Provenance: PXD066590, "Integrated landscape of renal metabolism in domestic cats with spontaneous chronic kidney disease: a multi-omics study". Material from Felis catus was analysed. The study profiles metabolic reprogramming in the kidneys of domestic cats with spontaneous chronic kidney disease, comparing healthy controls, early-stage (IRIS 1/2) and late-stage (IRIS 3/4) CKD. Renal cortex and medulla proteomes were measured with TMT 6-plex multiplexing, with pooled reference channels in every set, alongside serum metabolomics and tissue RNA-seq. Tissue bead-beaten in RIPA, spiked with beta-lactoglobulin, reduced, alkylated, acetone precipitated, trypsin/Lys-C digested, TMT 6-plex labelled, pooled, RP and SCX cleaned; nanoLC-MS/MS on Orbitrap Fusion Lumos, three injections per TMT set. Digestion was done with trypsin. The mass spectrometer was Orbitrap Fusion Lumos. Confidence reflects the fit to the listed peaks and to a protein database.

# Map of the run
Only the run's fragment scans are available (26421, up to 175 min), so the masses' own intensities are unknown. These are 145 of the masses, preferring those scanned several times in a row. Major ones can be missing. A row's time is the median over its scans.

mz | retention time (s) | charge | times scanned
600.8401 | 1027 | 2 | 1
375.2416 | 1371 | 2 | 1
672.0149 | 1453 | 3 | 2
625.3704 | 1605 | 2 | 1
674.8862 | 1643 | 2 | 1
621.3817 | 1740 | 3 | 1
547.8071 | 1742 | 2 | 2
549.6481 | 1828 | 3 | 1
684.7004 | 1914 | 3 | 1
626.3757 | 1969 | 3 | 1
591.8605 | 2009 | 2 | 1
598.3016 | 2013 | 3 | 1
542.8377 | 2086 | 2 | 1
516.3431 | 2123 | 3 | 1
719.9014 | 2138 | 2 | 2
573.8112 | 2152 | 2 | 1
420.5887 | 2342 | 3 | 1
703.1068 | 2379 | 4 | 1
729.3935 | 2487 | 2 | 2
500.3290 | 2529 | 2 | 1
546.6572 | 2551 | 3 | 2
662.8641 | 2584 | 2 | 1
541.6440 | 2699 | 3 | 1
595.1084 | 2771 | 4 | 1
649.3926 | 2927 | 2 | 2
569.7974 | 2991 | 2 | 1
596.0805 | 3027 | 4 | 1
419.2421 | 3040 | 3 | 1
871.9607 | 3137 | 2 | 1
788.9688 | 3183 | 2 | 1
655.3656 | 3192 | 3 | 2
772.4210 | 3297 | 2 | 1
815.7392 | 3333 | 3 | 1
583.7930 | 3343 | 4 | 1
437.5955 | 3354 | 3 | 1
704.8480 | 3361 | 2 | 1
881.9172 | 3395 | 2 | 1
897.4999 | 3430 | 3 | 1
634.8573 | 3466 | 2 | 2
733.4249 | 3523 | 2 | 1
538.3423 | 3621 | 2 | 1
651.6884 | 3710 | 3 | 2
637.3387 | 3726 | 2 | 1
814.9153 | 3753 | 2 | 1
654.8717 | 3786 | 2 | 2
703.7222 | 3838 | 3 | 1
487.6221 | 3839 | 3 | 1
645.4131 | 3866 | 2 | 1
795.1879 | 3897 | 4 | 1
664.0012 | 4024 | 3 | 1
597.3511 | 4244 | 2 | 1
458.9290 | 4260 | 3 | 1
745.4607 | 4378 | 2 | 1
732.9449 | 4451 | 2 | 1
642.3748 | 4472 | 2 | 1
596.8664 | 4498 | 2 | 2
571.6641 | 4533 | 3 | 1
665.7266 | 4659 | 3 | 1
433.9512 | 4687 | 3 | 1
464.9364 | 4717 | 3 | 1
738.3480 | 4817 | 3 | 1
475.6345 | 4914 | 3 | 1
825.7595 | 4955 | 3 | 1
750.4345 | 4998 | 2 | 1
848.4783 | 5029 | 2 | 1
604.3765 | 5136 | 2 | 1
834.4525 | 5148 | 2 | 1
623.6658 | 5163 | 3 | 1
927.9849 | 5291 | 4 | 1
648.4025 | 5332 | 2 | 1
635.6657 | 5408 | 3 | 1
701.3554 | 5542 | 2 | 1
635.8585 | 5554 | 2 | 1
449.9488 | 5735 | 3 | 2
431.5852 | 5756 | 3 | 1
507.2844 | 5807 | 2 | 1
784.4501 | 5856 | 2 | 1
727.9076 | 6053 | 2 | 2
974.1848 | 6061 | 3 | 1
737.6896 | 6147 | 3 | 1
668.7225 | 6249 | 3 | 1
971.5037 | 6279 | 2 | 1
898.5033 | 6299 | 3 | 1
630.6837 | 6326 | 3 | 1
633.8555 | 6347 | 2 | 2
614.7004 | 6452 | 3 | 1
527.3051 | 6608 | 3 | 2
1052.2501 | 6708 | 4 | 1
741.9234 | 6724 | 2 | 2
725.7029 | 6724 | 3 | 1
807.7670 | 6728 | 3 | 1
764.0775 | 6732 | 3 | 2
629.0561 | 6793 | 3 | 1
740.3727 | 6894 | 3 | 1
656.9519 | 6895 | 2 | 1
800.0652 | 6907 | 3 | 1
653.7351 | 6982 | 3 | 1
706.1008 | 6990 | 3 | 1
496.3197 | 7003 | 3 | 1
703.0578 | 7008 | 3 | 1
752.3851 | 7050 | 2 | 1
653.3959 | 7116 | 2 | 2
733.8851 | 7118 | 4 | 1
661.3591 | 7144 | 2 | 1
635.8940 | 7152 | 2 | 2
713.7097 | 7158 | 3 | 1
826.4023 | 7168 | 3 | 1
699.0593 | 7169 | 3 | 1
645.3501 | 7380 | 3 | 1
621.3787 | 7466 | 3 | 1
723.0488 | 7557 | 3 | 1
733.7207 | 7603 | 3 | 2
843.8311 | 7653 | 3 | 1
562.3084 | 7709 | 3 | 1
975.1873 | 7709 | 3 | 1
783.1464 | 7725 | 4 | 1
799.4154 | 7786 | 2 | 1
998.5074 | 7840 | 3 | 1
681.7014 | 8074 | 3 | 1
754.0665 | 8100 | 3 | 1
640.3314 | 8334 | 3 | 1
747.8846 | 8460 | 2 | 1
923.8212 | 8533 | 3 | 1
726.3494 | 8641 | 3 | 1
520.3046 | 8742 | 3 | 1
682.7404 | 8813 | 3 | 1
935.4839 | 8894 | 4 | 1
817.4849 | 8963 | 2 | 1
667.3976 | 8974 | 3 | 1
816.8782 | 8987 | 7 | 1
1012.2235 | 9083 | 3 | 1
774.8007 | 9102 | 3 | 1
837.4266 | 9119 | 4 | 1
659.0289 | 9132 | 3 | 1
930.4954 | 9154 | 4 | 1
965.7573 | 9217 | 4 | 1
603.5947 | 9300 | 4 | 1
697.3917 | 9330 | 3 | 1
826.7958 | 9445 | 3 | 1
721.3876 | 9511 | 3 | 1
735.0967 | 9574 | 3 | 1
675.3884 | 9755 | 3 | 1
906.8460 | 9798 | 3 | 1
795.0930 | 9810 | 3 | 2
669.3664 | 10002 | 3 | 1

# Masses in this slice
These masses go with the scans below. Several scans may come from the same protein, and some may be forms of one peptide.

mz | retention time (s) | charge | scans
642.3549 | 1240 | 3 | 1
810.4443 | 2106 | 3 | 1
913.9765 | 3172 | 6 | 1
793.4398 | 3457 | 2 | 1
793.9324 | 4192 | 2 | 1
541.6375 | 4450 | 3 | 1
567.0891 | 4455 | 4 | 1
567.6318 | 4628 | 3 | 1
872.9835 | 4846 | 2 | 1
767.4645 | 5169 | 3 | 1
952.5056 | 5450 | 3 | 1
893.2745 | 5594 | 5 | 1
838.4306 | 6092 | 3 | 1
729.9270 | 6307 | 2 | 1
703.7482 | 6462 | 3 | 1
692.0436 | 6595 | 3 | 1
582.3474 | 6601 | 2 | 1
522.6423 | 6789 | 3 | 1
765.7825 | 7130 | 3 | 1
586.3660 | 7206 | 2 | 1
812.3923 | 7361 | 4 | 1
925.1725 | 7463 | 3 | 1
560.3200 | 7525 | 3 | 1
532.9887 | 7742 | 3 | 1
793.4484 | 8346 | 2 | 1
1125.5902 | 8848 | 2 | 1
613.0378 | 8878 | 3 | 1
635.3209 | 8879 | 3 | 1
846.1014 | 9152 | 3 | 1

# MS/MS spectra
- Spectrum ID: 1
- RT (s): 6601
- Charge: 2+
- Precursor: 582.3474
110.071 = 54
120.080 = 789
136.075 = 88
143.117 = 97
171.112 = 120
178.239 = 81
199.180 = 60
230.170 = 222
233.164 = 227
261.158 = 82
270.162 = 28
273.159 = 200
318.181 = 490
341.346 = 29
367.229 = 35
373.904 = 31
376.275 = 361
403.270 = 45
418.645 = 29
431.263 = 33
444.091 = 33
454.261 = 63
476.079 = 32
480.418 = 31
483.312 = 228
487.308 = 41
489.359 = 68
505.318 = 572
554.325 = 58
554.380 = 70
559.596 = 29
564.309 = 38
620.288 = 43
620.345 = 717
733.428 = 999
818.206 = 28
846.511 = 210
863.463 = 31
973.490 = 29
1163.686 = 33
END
Matches:
1) GLFIIDEK(+229.16) (secure)
Protein: Peroxiredoxin-1 (PRDX1, A0ABI8A017)
Peaks accounted for: 120.080 [F immonium]; 143.117 [a2]; 171.112 [b2]; 230.170 [whole tag]; 233.164 [internal LF-28]; 261.158 [internal LF]; 318.181 [b3]; 376.275 [y1]; 403.270 [a4]; 431.263 [b4]; 487.308 [y2-18]; 505.318 [y2]; 620.345 [y3]; 733.428 [y4]; 846.511 [y5]; 1163.686 [precursor]

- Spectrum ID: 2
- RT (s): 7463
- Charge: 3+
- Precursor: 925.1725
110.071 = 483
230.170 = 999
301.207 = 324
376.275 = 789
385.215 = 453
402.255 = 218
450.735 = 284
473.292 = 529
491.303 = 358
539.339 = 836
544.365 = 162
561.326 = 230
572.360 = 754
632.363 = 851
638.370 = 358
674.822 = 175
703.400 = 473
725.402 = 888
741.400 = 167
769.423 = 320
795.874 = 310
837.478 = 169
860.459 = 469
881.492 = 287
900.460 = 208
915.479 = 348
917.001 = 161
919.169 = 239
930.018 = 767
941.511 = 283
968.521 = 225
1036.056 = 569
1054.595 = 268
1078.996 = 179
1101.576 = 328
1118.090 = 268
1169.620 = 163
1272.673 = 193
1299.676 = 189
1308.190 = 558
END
Matches:
1) (+229.16)-ATAVMPDGQFK(+229.16)DISLSDYK(+229.16) (secure)
Protein: Peroxiredoxin-1 (PRDX1, A0ABI8A017)
Peaks accounted for: 230.170 [whole tag]; 301.207 [b1]; 376.275 [y1]; 402.255 [b2]; 473.292 [b3]; 539.339 [y2]; 544.365 [a4]; 572.360 [b4]; 703.400 [b5]; 741.400 [y4]; 837.478 [y10(2+)]; 860.459 [b12(2+)]; 915.479 [b7]; 917.001 [b13(2+)]; 919.169 [precursor-18(3+)]; 930.018 [y12(2+)]; 941.511 [y6]; 1036.056 [y14(2+)]; 1054.595 [y7]; 1101.576 [y15(2+)]; 1118.090 [b17(2+)]; 1169.620 [y8]
Likely co-fragmented peptide: (+229.16)-MTVAHMWFDNQIHEADTTENQSGVSFDK(+229.16), charge 4, m/z 924.94; its peaks: 491.303 [y2]; 561.326 [b3]; 632.363 [b4]; 638.370 [y3]; 725.402 [y4]; 769.423 [b5]; 881.492 [y6]; 900.460 [b6]; 968.521 [y7]

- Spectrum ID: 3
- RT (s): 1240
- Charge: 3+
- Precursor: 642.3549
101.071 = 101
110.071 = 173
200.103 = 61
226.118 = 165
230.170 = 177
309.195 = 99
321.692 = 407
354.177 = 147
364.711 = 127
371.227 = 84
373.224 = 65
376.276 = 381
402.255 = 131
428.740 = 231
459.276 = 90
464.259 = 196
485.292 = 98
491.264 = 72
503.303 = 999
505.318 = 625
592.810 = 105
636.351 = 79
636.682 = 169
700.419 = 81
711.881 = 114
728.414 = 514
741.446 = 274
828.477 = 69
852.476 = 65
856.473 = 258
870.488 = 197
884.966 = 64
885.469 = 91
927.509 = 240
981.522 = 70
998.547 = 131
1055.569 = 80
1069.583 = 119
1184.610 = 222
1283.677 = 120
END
Matches:
1) (+229.16)-TATPQQAQEVHEK(+229.16) (secure)
Protein: Triosephosphate isomerase (USP5, A0ABI7XRR2)
Peaks accounted for: 101.071 [Q immonium]; 110.071 [H immonium]; 200.103 [internal QA]; 226.118 [internal PQ]; 230.170 [whole tag]; 321.692 [y3(2+)]; 354.177 [internal PQQ]; 371.227 [y4(2+)]; 376.276 [y1]; 402.255 [b2]; 485.292 [b3-18]; 491.264 [y6-17(2+)]; 503.303 [b3]; 505.318 [y2]; 636.351 [precursor-18(3+)]; 636.682 [precursor-17(3+)]; 700.419 [a5]; 711.881 [y10(2+)]; 728.414 [b5]; 741.446 [y4]; 828.477 [a6]; 852.476 [y5-18]; 856.473 [b6]; 870.488 [y5]; 927.509 [b7]; 981.522 [y6-17]; 998.547 [y6]; 1055.569 [b8]; 1069.583 [y7]; 1184.610 [b9]; 1283.677 [b10]

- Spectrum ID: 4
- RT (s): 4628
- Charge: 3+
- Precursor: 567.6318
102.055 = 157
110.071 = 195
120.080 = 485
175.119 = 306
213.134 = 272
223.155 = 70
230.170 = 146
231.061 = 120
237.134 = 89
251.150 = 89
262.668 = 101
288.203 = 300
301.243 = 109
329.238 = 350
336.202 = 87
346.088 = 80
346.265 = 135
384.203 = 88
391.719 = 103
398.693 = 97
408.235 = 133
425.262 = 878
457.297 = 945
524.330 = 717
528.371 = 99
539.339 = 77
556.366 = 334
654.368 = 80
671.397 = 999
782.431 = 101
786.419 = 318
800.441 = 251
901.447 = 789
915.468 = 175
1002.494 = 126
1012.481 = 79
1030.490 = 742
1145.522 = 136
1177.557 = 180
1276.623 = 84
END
Matches:
1) (+229.16)-VQVDDDEFVHIR (secure)
Protein: Cystatin domain-containing protein (CSTB, A0ABI7XP06)
Peaks accounted for: 102.055 [E immonium]; 110.071 [H immonium]; 120.080 [F immonium]; 175.119 [y1]; 213.134 [y3(2+)]; 223.155 [internal HI-28]; 230.170 [whole tag]; 231.061 [internal DD]; 237.134 [internal VH]; 251.150 [internal HI]; 262.668 [y4(2+)]; 288.203 [y2]; 301.243 [a1]; 329.238 [b1]; 336.202 [y5(2+)]; 346.088 [internal DDD]; 384.203 [internal FVH]; 391.719 [y6-18(2+)]; 408.235 [y3-17]; 425.262 [y3]; 457.297 [b2]; 524.330 [y4]; 528.371 [a3]; 539.339 [b3-17]; 556.366 [b3]; 654.368 [b4-17]; 671.397 [b4]; 782.431 [y6-18]; 786.419 [b5]; 800.441 [y6]; 901.447 [b6]; 915.468 [y7]; 1002.494 [a7]; 1012.481 [b7-18]; 1030.490 [b7]; 1145.522 [y9]; 1177.557 [b8]; 1276.623 [b9]

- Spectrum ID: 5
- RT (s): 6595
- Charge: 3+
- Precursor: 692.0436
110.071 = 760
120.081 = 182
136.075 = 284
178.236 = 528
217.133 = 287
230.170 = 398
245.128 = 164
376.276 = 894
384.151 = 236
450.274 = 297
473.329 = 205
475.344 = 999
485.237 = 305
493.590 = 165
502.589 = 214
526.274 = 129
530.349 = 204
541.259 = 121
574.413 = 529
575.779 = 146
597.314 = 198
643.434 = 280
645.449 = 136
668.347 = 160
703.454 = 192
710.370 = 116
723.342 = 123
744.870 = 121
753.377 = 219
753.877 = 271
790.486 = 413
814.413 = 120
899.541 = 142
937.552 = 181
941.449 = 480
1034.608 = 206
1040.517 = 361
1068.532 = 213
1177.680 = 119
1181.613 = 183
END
Matches:
1) AFHGLAAGTDVPFSEVVK(+229.16) (secure)
Protein: Xylulose kinase (XYLB, A0ABI7WP69)
Peaks accounted for: 110.071 [H immonium]; 120.081 [F immonium]; 217.133 [internal PF-28]; 230.170 [whole tag]; 245.128 [internal PF]; 376.276 [y1]; 475.344 [y2]; 526.274 [b5]; 574.413 [y3]; 597.314 [b6]; 668.347 [b7]; 703.454 [y4]; 790.486 [y5]; 937.552 [y6]; 941.449 [b10]; 1034.608 [y7]; 1040.517 [b11]

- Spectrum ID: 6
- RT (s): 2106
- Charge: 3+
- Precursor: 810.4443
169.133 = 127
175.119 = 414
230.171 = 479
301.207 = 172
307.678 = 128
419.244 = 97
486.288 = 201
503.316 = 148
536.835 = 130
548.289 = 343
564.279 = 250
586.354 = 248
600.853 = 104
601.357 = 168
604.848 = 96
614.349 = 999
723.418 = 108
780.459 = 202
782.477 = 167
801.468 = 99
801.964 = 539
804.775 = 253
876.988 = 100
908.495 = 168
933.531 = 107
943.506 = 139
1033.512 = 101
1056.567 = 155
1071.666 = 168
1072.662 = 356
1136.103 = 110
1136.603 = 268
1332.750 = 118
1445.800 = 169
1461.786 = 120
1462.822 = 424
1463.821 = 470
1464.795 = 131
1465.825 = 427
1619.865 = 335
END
Matches:
1) (+229.16)-AQGQPVPGQESSK(+229.16)IPYER (probable)
Protein: Protein transport protein Sec31A (SEC31A, A0ABI7YAX8)
Peaks accounted for: 175.119 [y1]; 230.171 [whole tag]; 301.207 [b1]; 486.288 [b3]; 564.279 [y4]; 586.354 [a4]; 604.848 [y8(2+)]; 614.349 [b4]; 804.775 [precursor-17(3+)]; 876.988 [b13(2+)]; 908.495 [y14(2+)]; 933.531 [b14(2+)]; 1619.865 [y12]

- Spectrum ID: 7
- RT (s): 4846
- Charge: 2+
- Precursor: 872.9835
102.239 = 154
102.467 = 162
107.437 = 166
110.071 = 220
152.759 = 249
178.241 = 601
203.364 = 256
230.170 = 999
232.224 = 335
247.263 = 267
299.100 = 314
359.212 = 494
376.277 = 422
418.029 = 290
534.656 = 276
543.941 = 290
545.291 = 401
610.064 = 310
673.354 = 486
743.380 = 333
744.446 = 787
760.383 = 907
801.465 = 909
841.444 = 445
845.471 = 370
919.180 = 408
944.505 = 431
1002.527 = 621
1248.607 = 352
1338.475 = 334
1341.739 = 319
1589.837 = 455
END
Matches:
1) (+229.16)-EWQSLAGPPSSK(+229.16) (secure)
Protein: Peroxisomal bifunctional enzyme (EHHADH, A0ABI8A615)
Peaks accounted for: 230.170 [whole tag]; 359.212 [b1]; 376.277 [y1]; 545.291 [b2]; 673.354 [b3]; 744.446 [y5]; 760.383 [b4]; 801.465 [y6]; 944.505 [b6]

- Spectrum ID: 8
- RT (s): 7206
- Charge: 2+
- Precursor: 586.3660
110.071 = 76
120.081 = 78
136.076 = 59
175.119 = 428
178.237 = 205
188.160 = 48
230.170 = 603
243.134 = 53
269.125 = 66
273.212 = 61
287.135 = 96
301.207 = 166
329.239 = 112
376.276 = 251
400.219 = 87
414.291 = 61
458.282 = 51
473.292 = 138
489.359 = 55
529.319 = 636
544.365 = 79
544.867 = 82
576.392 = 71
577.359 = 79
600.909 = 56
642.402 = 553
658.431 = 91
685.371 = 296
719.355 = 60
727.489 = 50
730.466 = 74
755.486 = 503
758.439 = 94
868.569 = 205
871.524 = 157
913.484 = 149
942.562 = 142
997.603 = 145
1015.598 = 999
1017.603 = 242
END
Matches:
1) (+229.16)-ALDIILER (secure)
Protein: Xylulose kinase (XYLB, A0ABI7WP69)
Peaks accounted for: 175.119 [y1]; 230.170 [whole tag]; 243.134 [internal LE]; 273.212 [a1]; 287.135 [y2-17]; 301.207 [b1]; 400.219 [y3-17]; 414.291 [b2]; 529.319 [b3]; 577.359 [precursor-18(2+)]; 642.402 [b4]; 727.489 [a5]; 755.486 [b5]; 758.439 [y6]; 868.569 [b6]; 871.524 [y7]; 997.603 [b7]

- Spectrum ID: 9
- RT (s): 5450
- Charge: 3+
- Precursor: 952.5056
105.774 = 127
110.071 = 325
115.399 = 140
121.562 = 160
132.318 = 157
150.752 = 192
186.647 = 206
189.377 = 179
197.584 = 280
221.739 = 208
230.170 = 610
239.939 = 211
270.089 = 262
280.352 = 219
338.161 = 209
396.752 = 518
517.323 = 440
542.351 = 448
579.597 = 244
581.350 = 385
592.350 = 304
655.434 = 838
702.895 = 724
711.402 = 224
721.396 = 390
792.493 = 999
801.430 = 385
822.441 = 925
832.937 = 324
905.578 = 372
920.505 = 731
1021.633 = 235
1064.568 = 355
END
Matches:
1) (+229.16)-LAQIHIQQQDQC(+57.02)VEITEESK(+229.16) (secure)
Protein: Dynactin subunit 3 (DCTN3, A0ABI7XGW3)
Peaks accounted for: 110.071 [H immonium]; 230.170 [whole tag]; 396.752 [b5(2+)]; 517.323 [b7(2+)]; 542.351 [b3]; 581.350 [b8(2+)]; 592.350 [y3]; 655.434 [b4]; 702.895 [b10(2+)]; 721.396 [y4]; 792.493 [b5]; 822.441 [y5]; 905.578 [b6]; 1064.568 [y7]

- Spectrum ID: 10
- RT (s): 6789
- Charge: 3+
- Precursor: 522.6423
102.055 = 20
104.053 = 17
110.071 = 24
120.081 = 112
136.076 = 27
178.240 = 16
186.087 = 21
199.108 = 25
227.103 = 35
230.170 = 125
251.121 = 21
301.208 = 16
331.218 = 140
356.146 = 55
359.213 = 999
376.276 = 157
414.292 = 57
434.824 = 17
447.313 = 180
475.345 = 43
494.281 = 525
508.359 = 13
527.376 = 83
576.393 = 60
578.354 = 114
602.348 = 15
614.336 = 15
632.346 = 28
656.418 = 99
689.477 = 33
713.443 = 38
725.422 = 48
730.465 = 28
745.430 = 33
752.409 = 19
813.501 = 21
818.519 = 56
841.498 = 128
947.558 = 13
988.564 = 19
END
Matches:
1) (+229.16)-ALIEGQFMAK(+229.16) (secure)
Protein: Xylulose kinase (XYLB, A0ABI7WP69)
Peaks accounted for: 102.055 [E immonium]; 104.053 [M immonium]; 120.081 [F immonium]; 230.170 [whole tag]; 301.208 [b1]; 376.276 [y1]; 414.292 [b2]; 447.313 [y2]; 527.376 [b3]; 578.354 [y3]; 656.418 [b4]; 713.443 [b5]; 725.422 [y4]; 813.501 [a6]; 841.498 [b6]; 988.564 [b7]

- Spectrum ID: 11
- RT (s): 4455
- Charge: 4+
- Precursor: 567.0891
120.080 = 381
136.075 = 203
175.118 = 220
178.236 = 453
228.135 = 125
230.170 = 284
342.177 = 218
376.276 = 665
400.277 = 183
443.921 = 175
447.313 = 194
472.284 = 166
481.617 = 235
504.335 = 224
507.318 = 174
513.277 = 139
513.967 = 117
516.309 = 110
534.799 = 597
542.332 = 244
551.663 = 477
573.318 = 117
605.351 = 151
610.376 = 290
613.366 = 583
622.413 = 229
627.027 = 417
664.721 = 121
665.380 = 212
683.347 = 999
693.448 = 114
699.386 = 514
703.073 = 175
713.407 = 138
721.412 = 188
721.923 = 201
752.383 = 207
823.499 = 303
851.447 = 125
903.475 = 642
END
Matches:
1) (+229.16)-RQAEEEK(+229.16)LPLPELVR (secure)
Protein: Triosephosphate isomerase (USP5, A0ABI7XRR2)
Peaks accounted for: 175.118 [y1]; 230.170 [whole tag]; 443.921 [b7(3+)]; 481.617 [b8(3+)]; 513.967 [b9(3+)]; 516.309 [y4]; 551.663 [b10(3+)]; 613.366 [y5]; 627.027 [b12(3+)]; 664.721 [b13(3+)]; 665.380 [b7(2+)]; 713.407 [b8-17(2+)]; 721.923 [b8(2+)]; 823.499 [y7]

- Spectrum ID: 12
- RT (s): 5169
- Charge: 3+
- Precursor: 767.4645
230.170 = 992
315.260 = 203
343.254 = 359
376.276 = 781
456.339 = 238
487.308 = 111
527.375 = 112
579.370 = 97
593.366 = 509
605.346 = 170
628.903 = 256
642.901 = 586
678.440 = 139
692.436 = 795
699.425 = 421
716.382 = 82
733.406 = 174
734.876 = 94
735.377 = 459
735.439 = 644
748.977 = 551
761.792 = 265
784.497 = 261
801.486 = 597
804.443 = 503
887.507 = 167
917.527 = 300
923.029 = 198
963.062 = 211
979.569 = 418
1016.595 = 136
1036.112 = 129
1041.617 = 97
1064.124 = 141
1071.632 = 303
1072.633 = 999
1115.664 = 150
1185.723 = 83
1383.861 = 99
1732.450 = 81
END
Matches:
1) (+229.16)-IIAGDK(+229.16)EVVIAQNDK(+229.16) (secure)
Protein: Protein transport protein Sec31A (SEC31A, A0ABI7YAX8)
Peaks accounted for: 230.170 [whole tag]; 315.260 [a1]; 343.254 [b1]; 376.276 [y1]; 456.339 [b2]; 487.308 [internal K(+229.16)E]; 527.375 [b3]; 593.366 [b7(2+)]; 605.346 [y3]; 642.901 [b8(2+)]; 692.436 [b9(2+)]; 699.425 [b5]; 716.382 [y4-17]; 733.406 [y4]; 748.977 [b10(2+)]; 761.792 [precursor-17(3+)]; 784.497 [b11(2+)]; 801.486 [y10(2+)]; 804.443 [y5]; 887.507 [y12(2+)]; 917.527 [y6]; 923.029 [y13(2+)]; 963.062 [b14(2+)]; 979.569 [y14(2+)]; 1016.595 [y7]; 1115.664 [y8]; 1185.723 [b7]; 1383.861 [b9]

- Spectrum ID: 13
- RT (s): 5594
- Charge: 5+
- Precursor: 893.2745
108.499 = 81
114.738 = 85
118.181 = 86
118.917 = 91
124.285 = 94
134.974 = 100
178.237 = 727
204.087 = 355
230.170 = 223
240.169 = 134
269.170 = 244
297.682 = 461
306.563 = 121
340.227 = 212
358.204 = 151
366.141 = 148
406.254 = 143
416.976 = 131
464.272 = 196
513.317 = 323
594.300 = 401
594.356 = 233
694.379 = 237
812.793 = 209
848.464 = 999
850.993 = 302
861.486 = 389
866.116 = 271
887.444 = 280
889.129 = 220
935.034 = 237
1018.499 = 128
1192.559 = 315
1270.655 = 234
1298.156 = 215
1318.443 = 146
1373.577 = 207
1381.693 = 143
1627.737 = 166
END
Matches:
1) (+229.16)-LGHGLLSGEYSK(+229.16)PAPESGDGEQVPEQK(+229.16)EVQDGIAPR (uncertain)
Protein: Triosephosphate isomerase (USP5, A0ABI7XRR2), if the peptide is right
Peaks accounted for: 230.170 [whole tag]; 269.170 [b3(2+)]; 297.682 [b4(2+)]; 513.317 [y5]; 594.356 [b4]; 848.464 [y13(2+)]; 850.993 [b12(2+)]; 935.034 [b14(2+)]; 1270.655 [b21(2+)]; 1381.693 [y24(2+)]

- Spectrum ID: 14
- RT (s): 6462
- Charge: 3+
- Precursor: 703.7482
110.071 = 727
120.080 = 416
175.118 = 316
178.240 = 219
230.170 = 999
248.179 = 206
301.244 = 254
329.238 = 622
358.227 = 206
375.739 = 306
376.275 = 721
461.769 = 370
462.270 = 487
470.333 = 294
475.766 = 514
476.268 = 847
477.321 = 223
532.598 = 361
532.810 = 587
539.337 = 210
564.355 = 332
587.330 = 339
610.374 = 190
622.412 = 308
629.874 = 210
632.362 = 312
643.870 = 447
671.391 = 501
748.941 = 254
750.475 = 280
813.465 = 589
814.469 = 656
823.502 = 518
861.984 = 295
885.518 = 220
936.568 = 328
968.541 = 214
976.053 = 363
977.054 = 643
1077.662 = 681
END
Compared with scan 11, this peptide measures about 156.10 Da lighter. The peaks in common include scan 11's y1 and y7. Moved by the same mass, divided by the ion's charge: that scan's b7(2+) to 587.330 (b6(2+) here), b8(2+) to 643.870 (b7(2+) here).
Matches:
1) (+229.16)-QAEEEK(+229.16)LPLPELVR (probable)
Protein: Triosephosphate isomerase (USP5, A0ABI7XRR2)
Peaks accounted for: 175.118 [y1]; 230.170 [whole tag]; 358.227 [b1]; 587.330 [b6(2+)]; 643.870 [b7(2+)]; 748.941 [b9(2+)]; 823.502 [y7]; 861.984 [b11(2+)]

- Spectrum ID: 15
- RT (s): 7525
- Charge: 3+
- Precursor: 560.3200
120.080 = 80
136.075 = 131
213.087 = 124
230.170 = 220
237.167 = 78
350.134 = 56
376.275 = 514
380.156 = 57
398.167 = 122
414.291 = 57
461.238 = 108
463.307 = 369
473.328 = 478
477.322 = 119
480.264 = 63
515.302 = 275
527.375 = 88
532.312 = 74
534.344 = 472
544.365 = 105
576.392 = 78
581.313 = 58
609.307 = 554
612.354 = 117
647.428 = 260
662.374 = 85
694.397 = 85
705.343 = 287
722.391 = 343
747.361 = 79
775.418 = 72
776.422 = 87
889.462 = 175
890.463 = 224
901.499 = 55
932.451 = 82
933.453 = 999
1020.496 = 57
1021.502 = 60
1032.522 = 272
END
Matches:
1) (+229.16)-IC(+57.02)SDLDVLASK(+229.16) (secure)
Protein: Propionyl-CoA carboxylase beta chain, mitochondrial (PCCB, A0ABI7ZI80)
Peaks accounted for: 230.170 [whole tag]; 376.275 [y1]; 463.307 [y2]; 534.344 [y3]; 647.428 [y4]; 705.343 [b4]; 933.453 [b6]; 1032.522 [b7]
Likely co-fragmented peptide: (+229.16)-GLDPYNMLAPK(+229.16), charge 3, m/z 559.65; its peaks: 473.328 [y2]; 515.302 [b3]; 544.365 [y3]; 612.354 [b4]; 775.418 [b5]; 889.462 [b6]; 1020.496 [b7]

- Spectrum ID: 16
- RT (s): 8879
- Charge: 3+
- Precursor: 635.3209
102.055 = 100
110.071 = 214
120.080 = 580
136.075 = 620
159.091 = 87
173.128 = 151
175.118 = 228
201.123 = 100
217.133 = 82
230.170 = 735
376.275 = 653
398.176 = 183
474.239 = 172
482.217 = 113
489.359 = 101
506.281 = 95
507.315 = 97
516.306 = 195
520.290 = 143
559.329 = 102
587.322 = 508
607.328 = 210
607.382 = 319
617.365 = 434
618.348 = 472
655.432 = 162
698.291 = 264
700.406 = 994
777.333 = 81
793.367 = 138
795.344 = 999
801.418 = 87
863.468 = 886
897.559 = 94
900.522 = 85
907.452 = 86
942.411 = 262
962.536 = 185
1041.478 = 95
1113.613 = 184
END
Matches:
1) (+229.16)-DEILYVFPSEFC(+57.02)R (secure)
Protein: Scavenger receptor class B member 2 (SCARB2, A0ABI7YPN9)
Peaks accounted for: 102.055 [E immonium]; 120.080 [F immonium]; 136.075 [Y immonium]; 175.118 [y1]; 230.170 [whole tag]; 398.176 [y6(2+)]; 474.239 [b2]; 482.217 [y3]; 559.329 [a3]; 587.322 [b3]; 698.291 [y5]; 700.406 [b4]; 777.333 [y6-18]; 795.344 [y6]; 863.468 [b5]; 942.411 [y7]; 962.536 [b6]; 1041.478 [y8]

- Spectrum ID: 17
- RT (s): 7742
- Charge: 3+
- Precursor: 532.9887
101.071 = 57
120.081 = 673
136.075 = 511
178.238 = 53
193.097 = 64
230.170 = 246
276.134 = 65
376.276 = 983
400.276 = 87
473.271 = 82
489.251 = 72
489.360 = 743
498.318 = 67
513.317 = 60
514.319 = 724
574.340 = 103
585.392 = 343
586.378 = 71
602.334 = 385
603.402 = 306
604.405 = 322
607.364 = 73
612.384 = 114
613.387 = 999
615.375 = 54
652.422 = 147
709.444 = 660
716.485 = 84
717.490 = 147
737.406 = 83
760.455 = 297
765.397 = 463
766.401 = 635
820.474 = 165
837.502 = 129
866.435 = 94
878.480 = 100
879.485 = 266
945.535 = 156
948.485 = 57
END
Matches:
1) (+229.16)-GINVFQGYLK(+229.16) (secure)
Protein: Long-chain-fatty-acid--CoA ligase (ACSL5, A0ABI7W132)
Peaks accounted for: 101.071 [Q immonium]; 120.081 [F immonium]; 136.075 [Y immonium]; 230.170 [whole tag]; 276.134 [internal FQ]; 376.276 [y1]; 400.276 [b2]; 489.360 [y2]; 514.319 [b3]; 585.392 [a4]; 613.387 [b4]; 652.422 [y3]; 709.444 [y4]; 760.455 [b5]; 820.474 [y5-17]; 837.502 [y5]; 945.535 [b7]
Likely co-fragmented peptide: (+229.16)-SDGIYIINLK(+229.16), charge 3, m/z 531.99; its peaks: 489.251 [b3]; 602.334 [b4]; 603.402 [y3]; 716.485 [y4]; 765.397 [b5]; 878.480 [b6]

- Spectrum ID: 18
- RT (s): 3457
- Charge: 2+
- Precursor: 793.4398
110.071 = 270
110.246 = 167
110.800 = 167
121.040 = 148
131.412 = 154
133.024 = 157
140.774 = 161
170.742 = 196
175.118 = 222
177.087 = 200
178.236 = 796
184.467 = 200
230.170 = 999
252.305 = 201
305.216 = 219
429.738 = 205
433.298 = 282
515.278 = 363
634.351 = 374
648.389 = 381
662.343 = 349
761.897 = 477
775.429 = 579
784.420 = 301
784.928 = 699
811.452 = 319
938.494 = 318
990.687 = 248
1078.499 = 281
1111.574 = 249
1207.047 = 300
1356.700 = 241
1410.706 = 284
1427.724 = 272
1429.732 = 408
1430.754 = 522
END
Matches:
1) (+229.16)-GNNFLYTNGK(+229.16) (secure)
Protein: WD repeat domain 1 (WDR1, A0ABI7ZXA9)
Peaks accounted for: 230.170 [whole tag]; 433.298 [y2]; 515.278 [b3]; 634.351 [a4]; 648.389 [y4]; 662.343 [b4]; 775.429 [b5]; 784.928 [precursor-17(2+)]; 811.452 [y5]; 938.494 [b6]

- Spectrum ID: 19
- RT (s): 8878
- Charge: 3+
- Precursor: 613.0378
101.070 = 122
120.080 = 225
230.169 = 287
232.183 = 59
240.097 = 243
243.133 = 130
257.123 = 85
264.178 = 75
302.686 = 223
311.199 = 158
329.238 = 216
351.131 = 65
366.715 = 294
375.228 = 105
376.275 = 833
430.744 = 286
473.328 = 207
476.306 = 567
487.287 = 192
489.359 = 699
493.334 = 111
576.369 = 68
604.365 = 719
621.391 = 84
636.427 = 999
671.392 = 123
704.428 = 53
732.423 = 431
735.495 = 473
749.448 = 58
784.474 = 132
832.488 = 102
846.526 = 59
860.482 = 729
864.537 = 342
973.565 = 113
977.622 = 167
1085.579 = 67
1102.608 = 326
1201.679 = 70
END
Matches:
1) (+229.16)-VFQQQLEVFLK(+229.16) (secure)
Protein: Betaine--homocysteine S-methyltransferase 1 (BHMT, A0ABI7YFE4)
Peaks accounted for: 101.070 [Q immonium]; 120.080 [F immonium]; 230.169 [whole tag]; 243.133 [internal LE]; 257.123 [internal QQ]; 329.238 [b1]; 376.275 [y1]; 476.306 [b2]; 489.359 [y2]; 576.369 [a3]; 604.365 [b3]; 636.427 [y3]; 704.428 [a4]; 732.423 [b4]; 735.495 [y4]; 832.488 [a5]; 846.526 [y5-18]; 860.482 [b5]; 864.537 [y5]; 973.565 [b6]; 977.622 [y6]; 1085.579 [b7-17]; 1102.608 [b7]; 1201.679 [b8]

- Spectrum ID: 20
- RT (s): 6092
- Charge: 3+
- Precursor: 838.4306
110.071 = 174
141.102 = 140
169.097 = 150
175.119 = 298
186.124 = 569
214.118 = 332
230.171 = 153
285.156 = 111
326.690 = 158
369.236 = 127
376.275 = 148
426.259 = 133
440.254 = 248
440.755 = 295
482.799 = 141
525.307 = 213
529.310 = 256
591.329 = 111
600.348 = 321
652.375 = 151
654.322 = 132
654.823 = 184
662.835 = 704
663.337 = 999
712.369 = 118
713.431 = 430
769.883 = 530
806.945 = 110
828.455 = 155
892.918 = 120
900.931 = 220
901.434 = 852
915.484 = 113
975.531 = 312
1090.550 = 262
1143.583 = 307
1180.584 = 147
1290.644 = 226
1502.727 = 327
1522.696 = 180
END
Matches:
1) (+229.16)-REHINLGC(+57.02)DVDFDIAGPSIR (secure)
Protein: Non-selective voltage-gated ion channel VDAC1 (VDAC2, A0ABI8A0Q6)
Peaks accounted for: 110.071 [H immonium]; 175.119 [y1]; 230.171 [whole tag]; 285.156 [internal NLG]; 326.690 [b3(2+)]; 440.254 [b5(2+)]; 525.307 [b7(2+)]; 529.310 [y5]; 600.348 [y6]; 652.375 [b3]; 654.322 [b9-17(2+)]; 654.823 [b9-17(2+)+i]; 662.835 [b9(2+)]; 663.337 [b9(2+)+i]; 712.369 [b10(2+)]; 713.431 [y7]; 769.883 [b11(2+)]; 828.455 [y8]; 900.931 [b13(2+)]; 975.531 [y9]; 1090.550 [y10]

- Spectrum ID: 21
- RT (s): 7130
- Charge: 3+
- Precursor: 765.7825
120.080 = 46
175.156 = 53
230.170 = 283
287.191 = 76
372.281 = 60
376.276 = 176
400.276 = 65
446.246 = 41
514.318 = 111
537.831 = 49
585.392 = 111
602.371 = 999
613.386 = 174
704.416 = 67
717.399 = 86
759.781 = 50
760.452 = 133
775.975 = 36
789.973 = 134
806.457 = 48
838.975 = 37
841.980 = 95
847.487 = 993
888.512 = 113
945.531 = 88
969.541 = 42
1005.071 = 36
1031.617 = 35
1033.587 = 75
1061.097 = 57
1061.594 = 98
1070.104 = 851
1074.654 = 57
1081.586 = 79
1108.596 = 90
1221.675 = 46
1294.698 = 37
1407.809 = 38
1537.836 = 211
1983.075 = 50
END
Against scan 17, the neutral mass is about 698.38 Da heavier. The peaks in common include that scan's b2, b3, b4, b5, b7 and y1.
Matches:
1) (+229.16)-GINVFQGYLK(+229.16)DPEK(+229.16) (secure)
Protein: Long-chain-fatty-acid--CoA ligase (ACSL5, A0ABI7W132)
Peaks accounted for: 120.080 [F immonium]; 230.170 [whole tag]; 287.191 [b1]; 372.281 [a2]; 376.276 [y1]; 400.276 [b2]; 514.318 [b3]; 537.831 [y5(2+)]; 585.392 [a4]; 602.371 [y3]; 613.386 [b4]; 704.416 [y8(2+)]; 717.399 [y4]; 759.781 [precursor-18(3+)]; 760.452 [b5]; 789.973 [b10(2+)]; 838.975 [b11-17(2+)]; 841.980 [y10(2+)]; 847.487 [b11(2+)]; 888.512 [b6]; 945.531 [b7]; 1005.071 [y13(2+)]; 1074.654 [y5]; 1108.596 [b8]; 1221.675 [b9]

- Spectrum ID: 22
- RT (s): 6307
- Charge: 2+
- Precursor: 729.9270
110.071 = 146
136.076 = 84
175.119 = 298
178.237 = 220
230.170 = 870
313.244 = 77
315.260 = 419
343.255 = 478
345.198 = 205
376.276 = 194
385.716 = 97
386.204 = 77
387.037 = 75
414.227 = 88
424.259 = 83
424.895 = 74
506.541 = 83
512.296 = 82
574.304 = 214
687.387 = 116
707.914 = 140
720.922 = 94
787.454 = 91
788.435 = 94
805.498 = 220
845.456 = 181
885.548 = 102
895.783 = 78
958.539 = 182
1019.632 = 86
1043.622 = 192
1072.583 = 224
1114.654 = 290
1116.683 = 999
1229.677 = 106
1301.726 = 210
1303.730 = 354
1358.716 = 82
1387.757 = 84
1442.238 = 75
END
Matches:
1) (+229.16)-DAGTITGLNVLR (secure)
Protein: Heat shock protein family A (Hsp70) member 2 (HSPA2, A0ABI8A679)
Peaks accounted for: 175.119 [y1]; 230.170 [whole tag]; 345.198 [b1]; 386.204 [internal TGLN]; 574.304 [b4]; 687.387 [b5]; 720.922 [precursor-18(2+)]; 788.435 [b6]; 845.456 [b7]; 885.548 [y8]; 958.539 [b8]; 1043.622 [y10]; 1072.583 [b9]; 1114.654 [y11]

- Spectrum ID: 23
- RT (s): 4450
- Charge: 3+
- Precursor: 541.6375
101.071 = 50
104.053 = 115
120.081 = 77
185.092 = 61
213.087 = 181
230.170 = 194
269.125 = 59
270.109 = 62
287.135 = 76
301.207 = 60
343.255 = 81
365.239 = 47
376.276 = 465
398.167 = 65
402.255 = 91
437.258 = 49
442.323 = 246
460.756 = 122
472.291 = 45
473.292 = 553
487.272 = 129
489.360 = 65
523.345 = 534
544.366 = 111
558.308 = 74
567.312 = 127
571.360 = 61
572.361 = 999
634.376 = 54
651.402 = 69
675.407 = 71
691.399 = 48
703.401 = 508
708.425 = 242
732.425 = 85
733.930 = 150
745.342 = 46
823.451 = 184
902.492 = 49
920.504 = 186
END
Relative to scan 2, the neutral mass is about 1150.60 Da lighter. Recurring here: that scan's b1, b2, b3, b4, b5 and y1. Moved by the same mass, divided by the ion's charge: scan 2's y14(2+) to 460.756 (y6(2+) here).
Matches:
1) (+229.16)-ATAVMPDGQFK(+229.16) (secure)
Protein: Peroxiredoxin-1 (PRDX1, A0ABI8A017)
Peaks accounted for: 101.071 [Q immonium]; 104.053 [M immonium]; 120.081 [F immonium]; 185.092 [internal PD-28]; 213.087 [internal PD]; 230.170 [whole tag]; 270.109 [internal PDG]; 301.207 [b1]; 376.276 [y1]; 398.167 [internal PDGQ]; 402.255 [b2]; 460.756 [y6(2+)]; 473.292 [b3]; 523.345 [y2]; 544.366 [a4]; 572.361 [b4]; 634.376 [y3-17]; 651.402 [y3]; 675.407 [a5]; 691.399 [y4-17]; 703.401 [b5]; 708.425 [y4]; 823.451 [y5]; 902.492 [y6-18]; 920.504 [y6]

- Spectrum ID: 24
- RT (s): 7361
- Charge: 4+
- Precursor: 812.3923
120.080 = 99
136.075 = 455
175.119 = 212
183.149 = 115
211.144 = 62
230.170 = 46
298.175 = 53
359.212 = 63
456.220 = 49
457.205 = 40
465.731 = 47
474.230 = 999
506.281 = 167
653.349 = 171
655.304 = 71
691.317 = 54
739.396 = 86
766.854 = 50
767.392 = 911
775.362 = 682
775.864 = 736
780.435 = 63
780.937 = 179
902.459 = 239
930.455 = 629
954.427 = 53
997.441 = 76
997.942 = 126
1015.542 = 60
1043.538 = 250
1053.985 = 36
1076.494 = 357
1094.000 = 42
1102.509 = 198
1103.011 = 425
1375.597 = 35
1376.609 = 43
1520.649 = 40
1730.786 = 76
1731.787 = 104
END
Matches:
1) (+229.16)-EFFNYLPLSNQDPAPIREC(+57.02)HDPSDR (secure)
Protein: Propionyl-CoA carboxylase beta chain, mitochondrial (PCCB, A0ABI7ZI80)
Peaks accounted for: 120.080 [F immonium]; 136.075 [Y immonium]; 175.119 [y1]; 183.149 [internal LP-28]; 211.144 [internal LP]; 230.170 [whole tag]; 298.175 [internal PLS]; 359.212 [b1]; 456.220 [y4-18]; 457.205 [y4-17]; 474.230 [y4]; 506.281 [b2]; 653.349 [b3]; 655.304 [internal PLSNQD]; 691.317 [y11(2+)]; 739.396 [a4]; 766.854 [y13-17(2+)]; 767.392 [b4]; 775.362 [y13(2+)]; 775.864 [y13(2+)+i]; 902.459 [a5]; 930.455 [b5]; 997.441 [y17(2+)]; 997.942 [y17(2+)+i]; 1015.542 [a6]; 1043.538 [b6]; 1053.985 [y18(2+)]; 1094.000 [y19-17(2+)]; 1102.509 [y19(2+)]; 1103.011 [y19(2+)+i]

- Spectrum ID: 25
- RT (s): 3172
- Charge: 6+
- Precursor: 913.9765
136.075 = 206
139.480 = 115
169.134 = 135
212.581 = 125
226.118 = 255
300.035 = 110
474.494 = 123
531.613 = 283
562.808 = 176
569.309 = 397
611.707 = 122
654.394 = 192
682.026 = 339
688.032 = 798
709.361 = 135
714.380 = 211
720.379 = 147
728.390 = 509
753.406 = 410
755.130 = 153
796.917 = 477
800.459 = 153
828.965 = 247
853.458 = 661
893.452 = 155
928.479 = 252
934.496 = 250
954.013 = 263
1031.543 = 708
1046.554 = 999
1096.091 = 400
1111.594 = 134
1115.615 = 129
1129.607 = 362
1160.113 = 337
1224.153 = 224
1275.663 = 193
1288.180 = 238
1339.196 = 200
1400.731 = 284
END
Matches: none found

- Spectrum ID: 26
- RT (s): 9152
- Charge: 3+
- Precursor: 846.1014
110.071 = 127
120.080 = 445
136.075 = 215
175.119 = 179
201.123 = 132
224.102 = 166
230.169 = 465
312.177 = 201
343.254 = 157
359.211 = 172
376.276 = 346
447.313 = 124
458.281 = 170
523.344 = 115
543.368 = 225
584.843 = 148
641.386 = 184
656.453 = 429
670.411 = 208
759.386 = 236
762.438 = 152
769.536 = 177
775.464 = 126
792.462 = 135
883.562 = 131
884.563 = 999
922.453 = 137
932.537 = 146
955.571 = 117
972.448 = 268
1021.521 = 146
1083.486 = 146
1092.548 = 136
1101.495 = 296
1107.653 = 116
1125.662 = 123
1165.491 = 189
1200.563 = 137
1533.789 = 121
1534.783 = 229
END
Matches:
1) (+229.16)-ISLLLDPGSFVESDM(+15.99)FVEHR (probable)
Protein: Propionyl-CoA carboxylase beta chain, mitochondrial (PCCB, A0ABI7ZI80)
Peaks accounted for: 110.071 [H immonium]; 120.080 [F immonium]; 175.119 [y1]; 230.169 [whole tag]; 312.177 [y2]; 343.254 [b1]; 543.368 [b3]; 656.453 [b4]; 769.536 [b5]; 884.563 [b6]; 972.448 [y8-64]; 1101.495 [y9-64]; 1107.653 [b9-18]; 1125.662 [b9]; 1165.491 [y9]; 1200.563 [y10-64]

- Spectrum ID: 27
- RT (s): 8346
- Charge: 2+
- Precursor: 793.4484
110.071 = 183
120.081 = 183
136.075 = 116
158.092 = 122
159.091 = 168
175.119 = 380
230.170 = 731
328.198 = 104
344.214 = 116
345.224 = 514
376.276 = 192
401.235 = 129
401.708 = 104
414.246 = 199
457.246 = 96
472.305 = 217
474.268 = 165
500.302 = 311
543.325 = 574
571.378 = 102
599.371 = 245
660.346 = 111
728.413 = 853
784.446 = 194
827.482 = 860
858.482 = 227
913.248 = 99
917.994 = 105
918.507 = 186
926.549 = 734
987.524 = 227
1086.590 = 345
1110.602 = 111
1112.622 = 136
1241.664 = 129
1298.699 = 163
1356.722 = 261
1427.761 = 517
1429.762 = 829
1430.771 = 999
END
Matches:
1) (+229.16)-GGGVVEVVWEGLR (secure)
Protein: Paralemmin 3 (PALM3, A0ABI8ASW0)
Peaks accounted for: 158.092 [y1-17]; 159.091 [W immonium]; 175.119 [y1]; 230.170 [whole tag]; 328.198 [y3-17]; 344.214 [b2]; 345.224 [y3]; 401.235 [b3]; 472.305 [a4]; 474.268 [y4]; 500.302 [b4]; 571.378 [a5]; 599.371 [b5]; 660.346 [y5]; 728.413 [b6]; 784.446 [precursor-18(2+)]; 827.482 [b7]; 858.482 [y7]; 926.549 [b8]; 987.524 [y8]; 1086.590 [y9]; 1112.622 [b9]; 1241.664 [b10]; 1298.699 [b11]

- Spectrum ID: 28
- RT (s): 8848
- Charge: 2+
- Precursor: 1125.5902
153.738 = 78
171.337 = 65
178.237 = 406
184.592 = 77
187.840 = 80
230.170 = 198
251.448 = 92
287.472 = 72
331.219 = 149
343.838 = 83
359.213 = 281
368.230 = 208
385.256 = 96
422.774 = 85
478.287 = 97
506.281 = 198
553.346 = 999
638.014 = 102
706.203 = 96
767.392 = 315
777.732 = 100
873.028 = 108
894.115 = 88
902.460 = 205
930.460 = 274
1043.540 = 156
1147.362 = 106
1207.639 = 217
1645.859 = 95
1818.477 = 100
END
Relative to scan 24, the neutral mass is about 996.37 Da lighter. The peaks in common include that scan's b1, b2, b4, b5 and b6.
Matches:
1) (+229.16)-EFFNYLPLSNQDPAPIR (probable)
Protein: Propionyl-CoA carboxylase beta chain, mitochondrial (PCCB, A0ABI7ZI80)
Peaks accounted for: 230.170 [whole tag]; 331.219 [a1]; 359.213 [b1]; 368.230 [y3-17]; 385.256 [y3]; 478.287 [a2]; 506.281 [b2]; 553.346 [y5]; 767.392 [b4]; 902.460 [a5]; 930.460 [b5]; 1043.540 [b6]; 1207.639 [y11]

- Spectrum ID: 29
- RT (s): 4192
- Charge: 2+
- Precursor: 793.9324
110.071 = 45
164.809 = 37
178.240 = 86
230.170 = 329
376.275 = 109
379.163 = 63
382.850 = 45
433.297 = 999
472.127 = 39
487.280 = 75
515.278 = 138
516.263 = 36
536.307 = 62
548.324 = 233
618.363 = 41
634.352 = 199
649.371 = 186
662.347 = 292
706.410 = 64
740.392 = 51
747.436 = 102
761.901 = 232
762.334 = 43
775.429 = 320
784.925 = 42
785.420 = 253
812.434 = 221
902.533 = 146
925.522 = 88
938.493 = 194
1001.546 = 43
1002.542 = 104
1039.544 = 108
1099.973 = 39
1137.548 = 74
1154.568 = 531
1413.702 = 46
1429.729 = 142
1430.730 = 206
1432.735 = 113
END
Against scan 18, this peptide measures about 0.99 Da heavier. The peaks in common include scan 18's b3, b4, b5, b6 and y2. Shifted by that mass: scan 18's y4 to 649.371, y5 to 812.434.
Matches:
1) (+229.16)-GNNFLYTN(+0.98)GK(+229.16) (secure)
Protein: WD repeat domain 1 (WDR1, A0ABI7ZXA9)
Peaks accounted for: 230.170 [whole tag]; 376.275 [y1]; 433.297 [y2]; 487.280 [a3]; 515.278 [b3]; 548.324 [y3]; 634.352 [a4]; 649.371 [y4]; 662.347 [b4]; 747.436 [a5]; 775.429 [b5]; 784.925 [precursor-18(2+)]; 785.420 [precursor-17(2+)]; 812.434 [y5]; 925.522 [y6]; 938.493 [b6]; 1039.544 [b7]; 1137.548 [b8-17]; 1154.568 [b8]

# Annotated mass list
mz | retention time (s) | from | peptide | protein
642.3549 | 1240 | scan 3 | (+229.16)-TATPQQAQEVHEK(+229.16) | USP5
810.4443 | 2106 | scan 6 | (+229.16)-AQGQPVPGQESSK(+229.16)IPYER | SEC31A
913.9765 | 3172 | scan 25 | unknown | -
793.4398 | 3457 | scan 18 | (+229.16)-GNNFLYTNGK(+229.16) | WDR1
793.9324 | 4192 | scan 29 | (+229.16)-GNNFLYTN(+0.98)GK(+229.16) | WDR1
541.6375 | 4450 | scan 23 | (+229.16)-ATAVMPDGQFK(+229.16) | PRDX1
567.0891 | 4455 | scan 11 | (+229.16)-RQAEEEK(+229.16)LPLPELVR | USP5
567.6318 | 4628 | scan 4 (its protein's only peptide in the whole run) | (+229.16)-VQVDDDEFVHIR | CSTB (rests on one peptide)
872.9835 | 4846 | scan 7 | (+229.16)-EWQSLAGPPSSK(+229.16) | EHHADH
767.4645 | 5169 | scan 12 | (+229.16)-IIAGDK(+229.16)EVVIAQNDK(+229.16) | SEC31A
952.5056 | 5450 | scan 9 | (+229.16)-LAQIHIQQQDQC(+57.02)VEITEESK(+229.16) | DCTN3
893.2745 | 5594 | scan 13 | (+229.16)-LGHGLLSGEYSK(+229.16)PAPESGDGEQVPEQK(+229.16)EVQDGIAPR (uncertain) | USP5, if the peptide is right
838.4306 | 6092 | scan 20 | (+229.16)-REHINLGC(+57.02)DVDFDIAGPSIR | VDAC2
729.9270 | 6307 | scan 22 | (+229.16)-DAGTITGLNVLR | HSPA2
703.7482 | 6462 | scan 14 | (+229.16)-QAEEEK(+229.16)LPLPELVR | USP5
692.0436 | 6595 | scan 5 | AFHGLAAGTDVPFSEVVK(+229.16) | XYLB
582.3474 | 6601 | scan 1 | GLFIIDEK(+229.16) | PRDX1
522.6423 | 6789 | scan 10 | (+229.16)-ALIEGQFMAK(+229.16) | XYLB
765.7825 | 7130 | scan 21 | (+229.16)-GINVFQGYLK(+229.16)DPEK(+229.16) | ACSL5
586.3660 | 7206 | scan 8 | (+229.16)-ALDIILER | XYLB
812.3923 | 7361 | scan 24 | (+229.16)-EFFNYLPLSNQDPAPIREC(+57.02)HDPSDR | PCCB
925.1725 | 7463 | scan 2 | (+229.16)-ATAVMPDGQFK(+229.16)DISLSDYK(+229.16) | PRDX1
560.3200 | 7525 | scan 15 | (+229.16)-IC(+57.02)SDLDVLASK(+229.16) | PCCB
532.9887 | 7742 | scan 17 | (+229.16)-GINVFQGYLK(+229.16) | ACSL5
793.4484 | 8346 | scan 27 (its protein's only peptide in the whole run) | (+229.16)-GGGVVEVVWEGLR | PALM3 (rests on one peptide)
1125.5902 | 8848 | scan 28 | (+229.16)-EFFNYLPLSNQDPAPIR | PCCB
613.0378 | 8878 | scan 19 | (+229.16)-VFQQQLEVFLK(+229.16) | BHMT
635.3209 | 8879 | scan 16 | (+229.16)-DEILYVFPSEFC(+57.02)R | SCARB2
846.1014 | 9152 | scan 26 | (+229.16)-ISLLLDPGSFVESDM(+15.99)FVEHR | PCCB

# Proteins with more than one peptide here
- Scans 1, 2 and 23: 3 peptides of Peroxiredoxin-1 (PRDX1, A0ABI8A017). These scans cover residues 32-50 and 144-151 of its 214 residues.
- Scans 3, 11 and 14: 3 peptides of Triosephosphate isomerase (USP5, A0ABI7XRR2). These scans cover residues 543-557 and 1017-1029 of its 1090 residues. Scan 13 may belong here too.
- Scans 5, 8 and 10: 3 peptides of Xylulose kinase (XYLB, A0ABI7WP69). These scans cover residues 71-78, 410-419 and 477-494 of its 553 residues.
- Scans 6 and 12: 2 peptides of Protein transport protein Sec31A (SEC31A, A0ABI7YAX8). These scans cover residues 106-120 and 789-806 of its 1234 residues.
- Scans 15, 24, 26 and 28: 4 peptides of Propionyl-CoA carboxylase beta chain, mitochondrial (PCCB, A0ABI7ZI80). These scans cover residues 70-89, 273-297 and 515-525 of its 539 residues.
- Scans 17 and 21: 2 peptides of Long-chain-fatty-acid--CoA ligase (ACSL5, A0ABI7W132). These scans cover residues 550-563 of its 736 residues.